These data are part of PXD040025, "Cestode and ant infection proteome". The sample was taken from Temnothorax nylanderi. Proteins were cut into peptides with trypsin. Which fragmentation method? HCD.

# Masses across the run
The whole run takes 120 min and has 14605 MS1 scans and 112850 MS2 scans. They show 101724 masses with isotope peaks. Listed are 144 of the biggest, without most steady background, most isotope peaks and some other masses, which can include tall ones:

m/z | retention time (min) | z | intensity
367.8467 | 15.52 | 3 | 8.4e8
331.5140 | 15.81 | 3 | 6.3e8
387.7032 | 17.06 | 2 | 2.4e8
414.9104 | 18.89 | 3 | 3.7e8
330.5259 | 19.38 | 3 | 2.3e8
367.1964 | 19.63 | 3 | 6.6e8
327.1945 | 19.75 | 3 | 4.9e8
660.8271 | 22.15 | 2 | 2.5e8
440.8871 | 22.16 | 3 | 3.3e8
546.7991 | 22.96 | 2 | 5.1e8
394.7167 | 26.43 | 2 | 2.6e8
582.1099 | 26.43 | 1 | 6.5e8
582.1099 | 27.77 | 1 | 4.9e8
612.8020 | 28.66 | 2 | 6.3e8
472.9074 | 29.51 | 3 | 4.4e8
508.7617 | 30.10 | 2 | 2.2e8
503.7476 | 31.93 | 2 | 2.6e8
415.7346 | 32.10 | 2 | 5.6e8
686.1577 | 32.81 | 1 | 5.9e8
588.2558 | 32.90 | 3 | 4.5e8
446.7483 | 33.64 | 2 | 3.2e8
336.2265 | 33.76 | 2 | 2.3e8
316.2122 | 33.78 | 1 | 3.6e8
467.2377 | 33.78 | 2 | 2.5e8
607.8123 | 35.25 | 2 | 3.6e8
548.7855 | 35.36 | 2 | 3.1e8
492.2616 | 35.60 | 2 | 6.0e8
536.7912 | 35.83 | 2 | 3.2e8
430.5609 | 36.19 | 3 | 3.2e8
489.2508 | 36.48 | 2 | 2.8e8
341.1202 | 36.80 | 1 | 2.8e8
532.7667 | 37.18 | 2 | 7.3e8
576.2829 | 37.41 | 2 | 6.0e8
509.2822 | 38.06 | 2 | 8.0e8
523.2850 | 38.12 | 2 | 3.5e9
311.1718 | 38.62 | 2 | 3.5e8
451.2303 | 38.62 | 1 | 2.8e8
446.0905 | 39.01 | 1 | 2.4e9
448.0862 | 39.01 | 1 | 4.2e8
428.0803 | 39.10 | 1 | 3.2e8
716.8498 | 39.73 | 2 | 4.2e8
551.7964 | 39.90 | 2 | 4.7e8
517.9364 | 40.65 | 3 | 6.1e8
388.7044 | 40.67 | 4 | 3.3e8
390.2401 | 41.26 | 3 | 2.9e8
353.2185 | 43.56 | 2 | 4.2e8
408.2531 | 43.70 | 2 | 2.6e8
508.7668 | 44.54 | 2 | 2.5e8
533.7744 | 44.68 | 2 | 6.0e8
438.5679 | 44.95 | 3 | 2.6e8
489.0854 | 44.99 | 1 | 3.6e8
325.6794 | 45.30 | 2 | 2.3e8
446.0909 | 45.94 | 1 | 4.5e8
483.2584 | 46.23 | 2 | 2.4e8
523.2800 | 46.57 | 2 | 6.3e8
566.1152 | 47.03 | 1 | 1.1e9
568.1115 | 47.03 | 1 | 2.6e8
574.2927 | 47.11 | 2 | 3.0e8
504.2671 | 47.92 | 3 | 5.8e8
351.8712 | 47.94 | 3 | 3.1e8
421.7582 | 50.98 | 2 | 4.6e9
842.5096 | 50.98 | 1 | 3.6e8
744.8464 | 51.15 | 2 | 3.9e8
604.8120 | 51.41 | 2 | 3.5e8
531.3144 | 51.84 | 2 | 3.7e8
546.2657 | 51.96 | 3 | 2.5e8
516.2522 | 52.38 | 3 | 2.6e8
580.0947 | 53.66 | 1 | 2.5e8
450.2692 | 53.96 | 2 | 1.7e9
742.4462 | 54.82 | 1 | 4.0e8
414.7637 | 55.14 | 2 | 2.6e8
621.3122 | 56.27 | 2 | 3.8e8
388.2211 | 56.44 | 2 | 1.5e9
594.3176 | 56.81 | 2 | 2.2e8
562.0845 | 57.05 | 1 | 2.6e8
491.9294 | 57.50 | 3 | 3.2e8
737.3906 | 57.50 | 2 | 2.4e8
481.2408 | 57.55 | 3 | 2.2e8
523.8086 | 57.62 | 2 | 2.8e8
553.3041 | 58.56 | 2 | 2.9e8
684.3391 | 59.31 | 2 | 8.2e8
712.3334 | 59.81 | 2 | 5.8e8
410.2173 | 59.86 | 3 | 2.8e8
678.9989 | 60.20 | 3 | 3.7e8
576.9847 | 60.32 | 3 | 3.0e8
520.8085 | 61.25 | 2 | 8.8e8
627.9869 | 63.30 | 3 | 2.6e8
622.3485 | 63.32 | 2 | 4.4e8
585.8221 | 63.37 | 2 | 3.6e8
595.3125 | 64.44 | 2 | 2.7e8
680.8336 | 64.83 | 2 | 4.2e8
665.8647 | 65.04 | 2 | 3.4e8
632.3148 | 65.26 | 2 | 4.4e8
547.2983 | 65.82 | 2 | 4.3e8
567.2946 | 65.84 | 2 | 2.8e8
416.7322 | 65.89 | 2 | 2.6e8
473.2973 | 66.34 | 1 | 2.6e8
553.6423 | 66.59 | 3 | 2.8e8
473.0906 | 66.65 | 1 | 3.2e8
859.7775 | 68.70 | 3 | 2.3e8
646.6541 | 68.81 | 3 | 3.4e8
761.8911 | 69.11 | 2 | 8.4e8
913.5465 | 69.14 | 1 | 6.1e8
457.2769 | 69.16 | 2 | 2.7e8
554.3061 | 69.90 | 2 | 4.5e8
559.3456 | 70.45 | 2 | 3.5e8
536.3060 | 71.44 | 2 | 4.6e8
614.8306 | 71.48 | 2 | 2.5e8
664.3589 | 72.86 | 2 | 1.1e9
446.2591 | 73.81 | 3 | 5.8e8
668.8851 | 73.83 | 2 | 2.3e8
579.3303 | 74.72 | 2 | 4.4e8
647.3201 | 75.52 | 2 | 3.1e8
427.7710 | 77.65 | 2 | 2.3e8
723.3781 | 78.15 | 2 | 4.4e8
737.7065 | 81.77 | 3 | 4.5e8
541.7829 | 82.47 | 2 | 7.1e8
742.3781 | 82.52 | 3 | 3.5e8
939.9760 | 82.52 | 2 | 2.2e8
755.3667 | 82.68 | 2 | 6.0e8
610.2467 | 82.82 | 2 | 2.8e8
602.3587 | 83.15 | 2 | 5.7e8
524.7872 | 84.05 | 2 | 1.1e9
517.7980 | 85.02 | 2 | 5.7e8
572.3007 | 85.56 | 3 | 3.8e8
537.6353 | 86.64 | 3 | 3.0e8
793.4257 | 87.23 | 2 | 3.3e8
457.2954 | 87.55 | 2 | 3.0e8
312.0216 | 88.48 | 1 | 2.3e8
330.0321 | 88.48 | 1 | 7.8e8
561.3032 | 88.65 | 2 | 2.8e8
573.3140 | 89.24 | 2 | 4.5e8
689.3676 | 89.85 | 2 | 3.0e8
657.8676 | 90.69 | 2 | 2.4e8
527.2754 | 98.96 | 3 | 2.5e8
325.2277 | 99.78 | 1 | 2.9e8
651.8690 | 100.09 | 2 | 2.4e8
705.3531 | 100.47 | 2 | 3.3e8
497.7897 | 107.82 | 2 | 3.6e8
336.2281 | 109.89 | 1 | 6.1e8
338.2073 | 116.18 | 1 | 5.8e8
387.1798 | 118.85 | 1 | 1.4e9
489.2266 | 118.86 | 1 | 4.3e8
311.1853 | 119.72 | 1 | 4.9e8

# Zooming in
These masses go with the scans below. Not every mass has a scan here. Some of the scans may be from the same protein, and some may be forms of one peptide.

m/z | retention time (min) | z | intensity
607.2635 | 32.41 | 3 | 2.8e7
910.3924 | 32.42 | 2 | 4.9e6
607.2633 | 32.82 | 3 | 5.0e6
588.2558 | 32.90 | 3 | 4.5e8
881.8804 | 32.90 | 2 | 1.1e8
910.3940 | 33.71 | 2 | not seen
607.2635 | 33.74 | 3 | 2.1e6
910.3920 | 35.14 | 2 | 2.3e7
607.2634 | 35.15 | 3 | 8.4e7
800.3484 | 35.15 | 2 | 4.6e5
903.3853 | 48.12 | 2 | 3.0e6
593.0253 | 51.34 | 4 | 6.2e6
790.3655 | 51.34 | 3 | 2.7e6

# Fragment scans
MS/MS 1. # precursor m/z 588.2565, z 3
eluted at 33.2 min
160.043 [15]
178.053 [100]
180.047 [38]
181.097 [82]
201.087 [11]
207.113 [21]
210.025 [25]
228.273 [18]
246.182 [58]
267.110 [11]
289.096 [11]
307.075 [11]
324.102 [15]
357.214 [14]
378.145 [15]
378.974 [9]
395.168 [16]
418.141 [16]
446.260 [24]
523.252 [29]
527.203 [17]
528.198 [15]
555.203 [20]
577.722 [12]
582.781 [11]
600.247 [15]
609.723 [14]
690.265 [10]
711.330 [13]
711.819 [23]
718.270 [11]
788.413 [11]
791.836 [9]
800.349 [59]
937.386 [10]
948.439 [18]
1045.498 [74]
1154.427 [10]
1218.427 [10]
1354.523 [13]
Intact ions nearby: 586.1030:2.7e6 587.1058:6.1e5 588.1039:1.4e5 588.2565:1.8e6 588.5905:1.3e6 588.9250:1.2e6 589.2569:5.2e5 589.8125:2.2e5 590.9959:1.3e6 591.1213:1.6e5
Top candidate: YC(cam)QEHPC(cam)ENVAEVK
Probability correct: 99%
From: Apolipophorins (DBV15_00558, A0A4S2KSG0, Temnothorax longispinosus)
Peak labels: 246.18 is y2, 446.26 is y4, 788.41 is y7, 948.44 is y8, 1045.50 is y9, 523.25 is y9^2+, 800.35 is y13^2+, 324.10 is b2, 718.27 is b5, 1218.43 is b9, 609.72 is b9^2+, 357.21 is y3-18, 582.78 is y10-18^2+, 711.33 is y12-18^2+, 711.82 is y12-17^2+, 791.84 is y13-17^2+, 690.27 is a5, 201.09 is internal AE, 267.11 is internal EH, 289.10 is internal C(cam)Q, 395.17 is internal QEH, 418.14 is internal C(cam)QE, 600.25 is internal PC(cam)ENV

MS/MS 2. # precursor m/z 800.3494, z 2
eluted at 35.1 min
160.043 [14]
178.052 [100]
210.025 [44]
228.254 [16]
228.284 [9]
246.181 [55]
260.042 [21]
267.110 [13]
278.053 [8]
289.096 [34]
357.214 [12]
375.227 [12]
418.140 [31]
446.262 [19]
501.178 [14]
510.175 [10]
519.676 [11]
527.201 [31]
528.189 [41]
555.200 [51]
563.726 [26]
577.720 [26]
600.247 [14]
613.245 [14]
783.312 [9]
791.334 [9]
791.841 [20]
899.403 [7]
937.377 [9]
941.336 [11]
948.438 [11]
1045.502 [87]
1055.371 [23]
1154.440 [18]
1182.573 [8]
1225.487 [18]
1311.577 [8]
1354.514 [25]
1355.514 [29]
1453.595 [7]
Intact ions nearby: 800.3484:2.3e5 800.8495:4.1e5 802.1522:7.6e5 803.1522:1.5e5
Compared with scan 1, this peptide measures about 163.06 Da lighter. Recurring here: that scan's y2, y4, y8 and y9. Shifted by that mass, divided by the ion's charge: that scan's b5 to 555.20 (b4 here), b9 to 1055.37 (b8 here), b9^2+ to 528.19 (b8^2+ here).
Top candidate: C(cam)QEHPC(cam)ENVAEVK
Probability correct: 99%
From: Apolipophorins (DBV15_00558, A0A4S2KSG0, Temnothorax longispinosus)
Peak labels: 246.18 is y2, 375.23 is y3, 446.26 is y4, 948.44 is y8, 1045.50 is y9, 1182.57 is y10, 1311.58 is y11, 289.10 is b2, 418.14 is b3, 555.20 is b4, 941.34 is b7, 1055.37 is b8, 528.19 is b8^2+, 1154.44 is b9, 577.72 is b9^2+, 1225.49 is b10, 613.25 is b10^2+, 1354.51 is b11, 1453.60 is b12, 357.21 is y3-18, 519.68 is b8-17^2+, 791.33 is precursor-18^2+, 791.84 is precursor-17^2+, 267.11 is internal EH, 501.18 is internal PC(cam)EN, 600.25 is internal PC(cam)ENV, 1355.51 is b11 M+1

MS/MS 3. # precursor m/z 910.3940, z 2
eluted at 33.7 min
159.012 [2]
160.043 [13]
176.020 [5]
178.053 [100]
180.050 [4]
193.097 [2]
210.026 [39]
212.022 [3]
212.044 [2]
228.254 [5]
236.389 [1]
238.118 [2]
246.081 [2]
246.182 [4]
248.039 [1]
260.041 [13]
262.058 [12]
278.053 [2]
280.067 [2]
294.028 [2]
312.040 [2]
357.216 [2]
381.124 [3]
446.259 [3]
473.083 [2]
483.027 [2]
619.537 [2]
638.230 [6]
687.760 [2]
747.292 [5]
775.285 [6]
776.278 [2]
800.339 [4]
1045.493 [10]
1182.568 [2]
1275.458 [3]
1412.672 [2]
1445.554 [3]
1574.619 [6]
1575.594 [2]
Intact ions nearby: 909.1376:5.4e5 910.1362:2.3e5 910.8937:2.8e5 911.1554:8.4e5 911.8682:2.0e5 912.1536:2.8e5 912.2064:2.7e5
Relative to scan 1, the neutral mass is about 57.03 Da heavier. Shared peaks include scan 1's y2, y4, y9 and y13^2+. Shifted by that mass: that scan's b2 to 381.12, b5 to 775.29, b9 to 1275.46.
Top candidate: (cam)-YC(cam)QEHPC(cam)ENVAEVK
Probability correct: 90%
From: Apolipophorins (DBV15_00558, A0A4S2KSG0, Temnothorax longispinosus)
Peak labels: 246.18 is y2, 446.26 is y4, 1045.49 is y9, 1182.57 is y10, 800.34 is y13^2+, 381.12 is b2, 638.23 is b4, 775.29 is b5, 1275.46 is b9, 687.76 is b10^2+, 1445.55 is b11, 1574.62 is b12, 357.22 is y3-18, 193.10 is a1, 747.29 is a5

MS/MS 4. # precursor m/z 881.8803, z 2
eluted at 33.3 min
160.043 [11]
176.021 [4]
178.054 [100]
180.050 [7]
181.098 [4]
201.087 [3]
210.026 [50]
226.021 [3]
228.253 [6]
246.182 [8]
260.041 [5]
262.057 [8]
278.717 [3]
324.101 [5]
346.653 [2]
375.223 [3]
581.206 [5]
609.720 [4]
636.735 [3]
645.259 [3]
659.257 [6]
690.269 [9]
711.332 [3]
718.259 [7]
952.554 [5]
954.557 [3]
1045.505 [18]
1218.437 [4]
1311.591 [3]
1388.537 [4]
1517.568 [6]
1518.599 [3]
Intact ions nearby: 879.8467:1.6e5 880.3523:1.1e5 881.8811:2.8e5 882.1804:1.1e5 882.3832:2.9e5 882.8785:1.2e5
Same neutral mass as scan 1, in a different charge state and at about the same time. Recurring here: that scan's b2, b5, b9, b9^2+, y2 and y9.
Top candidate: YC(cam)QEHPC(cam)ENVAEVK
Probability correct: 99%
From: Apolipophorins (DBV15_00558, A0A4S2KSG0, Temnothorax longispinosus)
Peak labels: 246.18 is y2, 375.22 is y3, 1045.51 is y9, 1311.59 is y11, 324.10 is b2, 581.21 is b4, 718.26 is b5, 1218.44 is b9, 609.72 is b9^2+, 659.26 is b10^2+, 1388.54 is b11, 1517.57 is b12, 711.33 is y12-18^2+, 690.27 is a5

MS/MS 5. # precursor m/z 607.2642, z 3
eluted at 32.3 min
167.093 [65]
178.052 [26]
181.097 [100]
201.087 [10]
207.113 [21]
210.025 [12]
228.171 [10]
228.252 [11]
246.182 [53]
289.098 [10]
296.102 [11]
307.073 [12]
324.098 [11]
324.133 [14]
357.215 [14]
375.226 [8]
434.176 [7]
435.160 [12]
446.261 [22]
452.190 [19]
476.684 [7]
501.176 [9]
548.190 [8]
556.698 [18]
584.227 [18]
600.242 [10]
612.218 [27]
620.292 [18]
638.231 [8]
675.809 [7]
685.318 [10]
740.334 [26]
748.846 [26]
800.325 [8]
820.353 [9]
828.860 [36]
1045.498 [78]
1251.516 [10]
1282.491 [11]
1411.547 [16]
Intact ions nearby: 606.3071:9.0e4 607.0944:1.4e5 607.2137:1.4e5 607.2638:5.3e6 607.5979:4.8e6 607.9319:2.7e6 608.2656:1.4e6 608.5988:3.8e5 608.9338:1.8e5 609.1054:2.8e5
The same neutral mass as scan 3, at another charge. A modification may sit on another residue here, which would move the fragments between the two sites. Recurring here: scan 3's y2, y4 and y9.
Top candidate: YC(cam)QEH(cam)PC(cam)ENVAEVK
Probability correct: 90%
From: Apolipophorins (DBV15_00558, A0A4S2KSG0, Temnothorax longispinosus)
Peak labels: 246.18 is y2, 375.23 is y3, 446.26 is y4, 1045.50 is y9, 620.29 is y10^2+, 748.85 is y12^2+, 828.86 is y13^2+, 324.10 is b2, 638.23 is b9^2+, 228.17 is y2-18, 357.22 is y3-18, 675.81 is y11-18^2+, 740.33 is y12-17^2+, 820.35 is y13-17^2+, 201.09 is internal AE, 289.10 is internal C(cam)Q, 324.13 is internal EH(cam), 434.18 is internal QEH(cam)-18, 452.19 is internal QEH(cam), 501.18 is internal PC(cam)EN, 600.24 is internal PC(cam)ENV, 612.22 is internal C(cam)QEH(cam)

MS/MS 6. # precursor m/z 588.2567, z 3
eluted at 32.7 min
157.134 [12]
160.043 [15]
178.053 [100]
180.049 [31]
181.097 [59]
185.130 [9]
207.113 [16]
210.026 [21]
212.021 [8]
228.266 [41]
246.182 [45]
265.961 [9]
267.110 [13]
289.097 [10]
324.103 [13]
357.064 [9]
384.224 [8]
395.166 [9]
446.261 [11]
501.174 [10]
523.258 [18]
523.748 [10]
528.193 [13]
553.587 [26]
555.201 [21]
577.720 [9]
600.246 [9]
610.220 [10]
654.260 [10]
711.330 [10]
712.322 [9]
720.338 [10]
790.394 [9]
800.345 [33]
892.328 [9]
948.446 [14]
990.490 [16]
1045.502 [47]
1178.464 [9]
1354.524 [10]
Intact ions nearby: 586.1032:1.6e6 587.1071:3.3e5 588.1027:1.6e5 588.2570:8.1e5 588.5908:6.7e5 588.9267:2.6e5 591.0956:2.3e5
The same precursor as scan 1. Shared peaks include scan 1's b2, y2, y4, y8, y9, y9^2+ and y13^2+.
Top candidate: YC(cam)QEHPC(cam)ENVAEVK
Probability correct: 90%
From: Apolipophorins (DBV15_00558, A0A4S2KSG0, Temnothorax longispinosus)
Peak labels: 246.18 is y2, 446.26 is y4, 948.45 is y8, 1045.50 is y9, 523.26 is y9^2+, 720.34 is y12^2+, 800.35 is y13^2+, 324.10 is b2, 711.33 is y12-18^2+, 555.20 is internal C(cam)QEH, 600.25 is internal PC(cam)ENV

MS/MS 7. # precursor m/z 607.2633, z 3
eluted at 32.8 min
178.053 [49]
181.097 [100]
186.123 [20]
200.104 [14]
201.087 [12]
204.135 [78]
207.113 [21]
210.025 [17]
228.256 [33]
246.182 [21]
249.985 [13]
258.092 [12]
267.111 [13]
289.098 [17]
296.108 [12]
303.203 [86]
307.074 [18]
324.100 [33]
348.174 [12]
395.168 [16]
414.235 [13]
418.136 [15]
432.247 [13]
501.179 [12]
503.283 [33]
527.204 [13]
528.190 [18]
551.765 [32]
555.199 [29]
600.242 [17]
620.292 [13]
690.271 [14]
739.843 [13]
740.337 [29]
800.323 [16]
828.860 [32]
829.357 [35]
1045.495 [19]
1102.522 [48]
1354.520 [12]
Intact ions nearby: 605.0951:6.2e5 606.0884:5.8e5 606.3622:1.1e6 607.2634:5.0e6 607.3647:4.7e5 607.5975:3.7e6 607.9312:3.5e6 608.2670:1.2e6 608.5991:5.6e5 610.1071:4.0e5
Same precursor as scan 5. A modification may sit on another residue here, which would move the fragments between the two sites. Shared peaks include scan 5's b2, y2, y10^2+ and y13^2+.
Top candidate: YC(cam)QEHPC(cam)ENVAE(cam)VK
Probability correct: 60%
Other possibilities: YC(cam)QEHPC(cam)ENVAEVK(cam) (10%)
Localization is not certain.
From: Apolipophorins (DBV15_00558, A0A4S2KSG0, Temnothorax longispinosus), if the peptide is right
Peak labels for the leading candidate: 246.18 is y2, 432.25 is y3, 503.28 is y4, 1102.52 is y9, 551.77 is y9^2+, 620.29 is y10^2+, 828.86 is y13^2+, 324.10 is b2, 414.24 is y3-18, 739.84 is y12-18^2+, 740.34 is y12-17^2+, 296.11 is a2, 395.17 is internal QEH, 501.18 is internal PC(cam)EN, 555.20 is internal C(cam)QEH, 600.24 is internal PC(cam)ENV, 829.36 is y13^2+ M+1

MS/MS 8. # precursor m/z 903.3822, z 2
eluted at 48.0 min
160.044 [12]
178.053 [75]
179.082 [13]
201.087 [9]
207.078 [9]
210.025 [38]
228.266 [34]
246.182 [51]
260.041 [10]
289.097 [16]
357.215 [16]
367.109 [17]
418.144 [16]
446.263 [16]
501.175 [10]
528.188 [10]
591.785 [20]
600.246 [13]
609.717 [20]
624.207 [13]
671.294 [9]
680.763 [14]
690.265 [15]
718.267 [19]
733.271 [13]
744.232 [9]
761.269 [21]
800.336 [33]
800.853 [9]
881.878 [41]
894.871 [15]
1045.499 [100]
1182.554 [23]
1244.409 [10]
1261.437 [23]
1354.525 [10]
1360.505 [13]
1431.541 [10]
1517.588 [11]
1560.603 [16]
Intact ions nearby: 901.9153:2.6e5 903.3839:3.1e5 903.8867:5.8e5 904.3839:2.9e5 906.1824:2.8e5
Against scan 5, the neutral mass is about 14.02 Da lighter. Shared peaks include that scan's y2, y4 and y9.
Top candidate: (carb)-YC(cam)QEHPC(cam)ENVAEVK
Probability correct: 85%
From: Apolipophorins (DBV15_00558, A0A4S2KSG0, Temnothorax longispinosus)
Peak labels: 246.18 is y2, 446.26 is y4, 1045.50 is y9, 1182.55 is y10, 591.79 is y10^2+, 800.34 is y13^2+, 207.08 is b1, 367.11 is b2, 624.21 is b4, 761.27 is b5, 1261.44 is b9, 1360.51 is b10, 680.76 is b10^2+, 1431.54 is b11, 1560.60 is b12, 357.22 is y3-18, 744.23 is b5-17, 501.18 is b7-17^2+, 1244.41 is b9-17, 179.08 is a1, 733.27 is a5, 894.87 is precursor-17^2+, 201.09 is internal AE, 289.10 is internal C(cam)Q, 600.25 is internal PC(cam)ENV

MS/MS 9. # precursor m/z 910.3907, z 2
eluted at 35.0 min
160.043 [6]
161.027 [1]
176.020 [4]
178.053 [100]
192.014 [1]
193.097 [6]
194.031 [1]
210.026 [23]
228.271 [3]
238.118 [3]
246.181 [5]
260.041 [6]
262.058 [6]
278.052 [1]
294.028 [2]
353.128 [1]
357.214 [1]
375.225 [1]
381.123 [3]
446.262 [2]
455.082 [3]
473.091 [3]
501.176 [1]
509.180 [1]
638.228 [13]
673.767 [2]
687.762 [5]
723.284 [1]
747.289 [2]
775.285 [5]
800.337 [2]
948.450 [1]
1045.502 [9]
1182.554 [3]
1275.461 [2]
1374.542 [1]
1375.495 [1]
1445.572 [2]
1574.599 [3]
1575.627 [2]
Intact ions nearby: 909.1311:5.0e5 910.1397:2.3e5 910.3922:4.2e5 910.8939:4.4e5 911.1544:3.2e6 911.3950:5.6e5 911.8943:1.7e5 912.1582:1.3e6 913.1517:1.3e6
The same neutral mass as scan 5, at another charge, but 3 min later. A modification may sit on another residue here, which would move the fragments between the two sites. Shared peaks include that scan's y2, y3, y4 and y9.
Top candidate: (cam)-YC(cam)QEHPC(cam)ENVAEVK
Probability correct: 90%
From: Apolipophorins (DBV15_00558, A0A4S2KSG0, Temnothorax longispinosus)
Peak labels: 246.18 is y2, 375.23 is y3, 446.26 is y4, 948.45 is y8, 1045.50 is y9, 1182.55 is y10, 800.34 is y13^2+, 381.12 is b2, 509.18 is b3, 638.23 is b4, 775.29 is b5, 1275.46 is b9, 1374.54 is b10, 687.76 is b10^2+, 1445.57 is b11, 723.28 is b11^2+, 1574.60 is b12, 357.21 is y3-18, 193.10 is a1, 353.13 is a2, 747.29 is a5, 501.18 is internal PC(cam)EN

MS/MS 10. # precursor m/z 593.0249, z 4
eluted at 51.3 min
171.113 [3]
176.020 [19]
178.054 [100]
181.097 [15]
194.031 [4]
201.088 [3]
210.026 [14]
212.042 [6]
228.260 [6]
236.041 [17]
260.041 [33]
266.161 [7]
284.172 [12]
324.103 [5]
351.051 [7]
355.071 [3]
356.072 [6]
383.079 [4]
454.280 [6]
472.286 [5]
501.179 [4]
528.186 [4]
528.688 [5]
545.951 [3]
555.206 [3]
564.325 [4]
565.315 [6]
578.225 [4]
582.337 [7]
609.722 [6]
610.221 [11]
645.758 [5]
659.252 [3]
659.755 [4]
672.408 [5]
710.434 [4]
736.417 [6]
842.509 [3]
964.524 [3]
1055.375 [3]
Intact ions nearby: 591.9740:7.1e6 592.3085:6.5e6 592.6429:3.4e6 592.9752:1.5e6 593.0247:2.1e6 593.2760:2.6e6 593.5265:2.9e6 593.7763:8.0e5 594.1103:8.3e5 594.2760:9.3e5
Top candidate: YC(cam)QEHPC(cam)ENVAEVK(carb)QAVHK
Probability correct: 25%
From: Apolipophorins (DBV15_00558, A0A4S2KSG0, Temnothorax longispinosus), if the peptide is right
Peak labels: 284.17 is y2, 454.28 is y4, 582.34 is y5, 324.10 is b2, 609.72 is b9^2+, 659.25 is b10^2+, 266.16 is y2-18, 565.32 is y5-17, 736.42 is y6-17, 964.52 is y8-17, 659.76 is b10^2+ M+1

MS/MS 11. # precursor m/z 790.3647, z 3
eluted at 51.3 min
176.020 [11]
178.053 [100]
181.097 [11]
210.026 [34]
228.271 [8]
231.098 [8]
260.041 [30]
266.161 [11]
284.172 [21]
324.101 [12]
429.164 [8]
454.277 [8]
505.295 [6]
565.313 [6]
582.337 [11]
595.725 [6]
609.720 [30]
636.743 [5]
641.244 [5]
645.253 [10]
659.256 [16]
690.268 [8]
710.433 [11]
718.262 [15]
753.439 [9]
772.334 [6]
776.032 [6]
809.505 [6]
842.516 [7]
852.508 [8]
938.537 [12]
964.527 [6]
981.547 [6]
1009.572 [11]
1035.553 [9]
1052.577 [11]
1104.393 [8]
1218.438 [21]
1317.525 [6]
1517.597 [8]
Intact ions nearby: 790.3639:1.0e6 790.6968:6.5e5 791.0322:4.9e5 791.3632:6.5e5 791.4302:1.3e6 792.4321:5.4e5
Compared with scan 6, the neutral mass is about 606.32 Da heavier. Shared peaks include that scan's b2. Shifted by that mass: scan 6's y2 to 852.51 (y7 here), y4 to 1052.58 (y9 here).
Top candidate: YC(cam)QEHPC(cam)ENVAEVK(carb)QAVHK
Probability correct: 85%
From: Apolipophorins (DBV15_00558, A0A4S2KSG0, Temnothorax longispinosus)
Peak labels: 284.17 is y2, 454.28 is y4, 582.34 is y5, 753.44 is y6, 852.51 is y7, 981.55 is y8, 1052.58 is y9, 324.10 is b2, 718.26 is b5, 1104.39 is b8, 1218.44 is b9, 609.72 is b9^2+, 659.26 is b10^2+, 1517.60 is b12, 266.16 is y2-18, 565.31 is y5-17, 964.53 is y8-17, 1035.55 is y9-17, 690.27 is a5

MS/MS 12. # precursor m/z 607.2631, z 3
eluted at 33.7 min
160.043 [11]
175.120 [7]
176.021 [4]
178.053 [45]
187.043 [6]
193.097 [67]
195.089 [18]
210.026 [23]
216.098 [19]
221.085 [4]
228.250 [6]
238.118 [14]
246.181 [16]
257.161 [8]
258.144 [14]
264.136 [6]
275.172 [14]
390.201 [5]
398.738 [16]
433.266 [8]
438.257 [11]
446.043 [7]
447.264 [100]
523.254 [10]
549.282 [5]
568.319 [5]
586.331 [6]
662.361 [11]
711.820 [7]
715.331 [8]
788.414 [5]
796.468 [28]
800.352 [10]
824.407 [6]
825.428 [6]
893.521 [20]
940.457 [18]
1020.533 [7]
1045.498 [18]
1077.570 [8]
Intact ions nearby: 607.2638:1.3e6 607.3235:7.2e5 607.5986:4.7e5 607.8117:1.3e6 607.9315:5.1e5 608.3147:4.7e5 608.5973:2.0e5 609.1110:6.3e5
Top candidate: (cam)-YC(cam)QEHPC(cam)ENVAEVK
Probability correct: 35%
From: Apolipophorins (DBV15_00558, A0A4S2KSG0, Temnothorax longispinosus), if the peptide is right
Peak labels: 246.18 is y2, 788.41 is y7, 1045.50 is y9, 523.25 is y9^2+, 800.35 is y13^2+, 711.82 is y12-17^2+, 193.10 is a1

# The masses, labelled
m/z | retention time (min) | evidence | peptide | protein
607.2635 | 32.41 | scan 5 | YC(cam)QEH(cam)PC(cam)ENVAEVK | Apolipophorins (A0A4S2KSG0)
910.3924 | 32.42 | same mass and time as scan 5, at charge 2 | YC(cam)QEH(cam)PC(cam)ENVAEVK | Apolipophorins (A0A4S2KSG0)
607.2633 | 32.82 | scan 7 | YC(cam)QEHPC(cam)ENVAE(cam)VK (uncertain) | Apolipophorins (A0A4S2KSG0), if the peptide is right
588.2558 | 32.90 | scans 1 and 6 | YC(cam)QEHPC(cam)ENVAEVK | Apolipophorins (A0A4S2KSG0)
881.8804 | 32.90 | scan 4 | YC(cam)QEHPC(cam)ENVAEVK | Apolipophorins (A0A4S2KSG0)
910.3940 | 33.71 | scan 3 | (cam)-YC(cam)QEHPC(cam)ENVAEVK | Apolipophorins (A0A4S2KSG0)
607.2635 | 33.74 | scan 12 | (cam)-YC(cam)QEHPC(cam)ENVAEVK (only a guess) | Apolipophorins (A0A4S2KSG0), if the peptide is right
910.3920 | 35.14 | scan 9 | (cam)-YC(cam)QEHPC(cam)ENVAEVK | Apolipophorins (A0A4S2KSG0)
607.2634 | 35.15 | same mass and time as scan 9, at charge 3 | (cam)-YC(cam)QEHPC(cam)ENVAEVK | Apolipophorins (A0A4S2KSG0)
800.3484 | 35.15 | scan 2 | C(cam)QEHPC(cam)ENVAEVK | Apolipophorins (A0A4S2KSG0)
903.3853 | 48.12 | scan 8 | (carb)-YC(cam)QEHPC(cam)ENVAEVK | Apolipophorins (A0A4S2KSG0)
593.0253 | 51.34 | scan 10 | YC(cam)QEHPC(cam)ENVAEVK(carb)QAVHK (only a guess) | Apolipophorins (A0A4S2KSG0), if the peptide is right
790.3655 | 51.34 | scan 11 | YC(cam)QEHPC(cam)ENVAEVK(carb)QAVHK | Apolipophorins (A0A4S2KSG0)

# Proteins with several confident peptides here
- Scans 1, 2, 3, 4, 5, 6, 8, 9 and 11: 3 peptides of Apolipophorins (DBV15_00558, A0A4S2KSG0, Temnothorax longispinosus). These scans cover residues 482-500 of its 3437 residues. Scans 7, 10 and 12 may belong here too.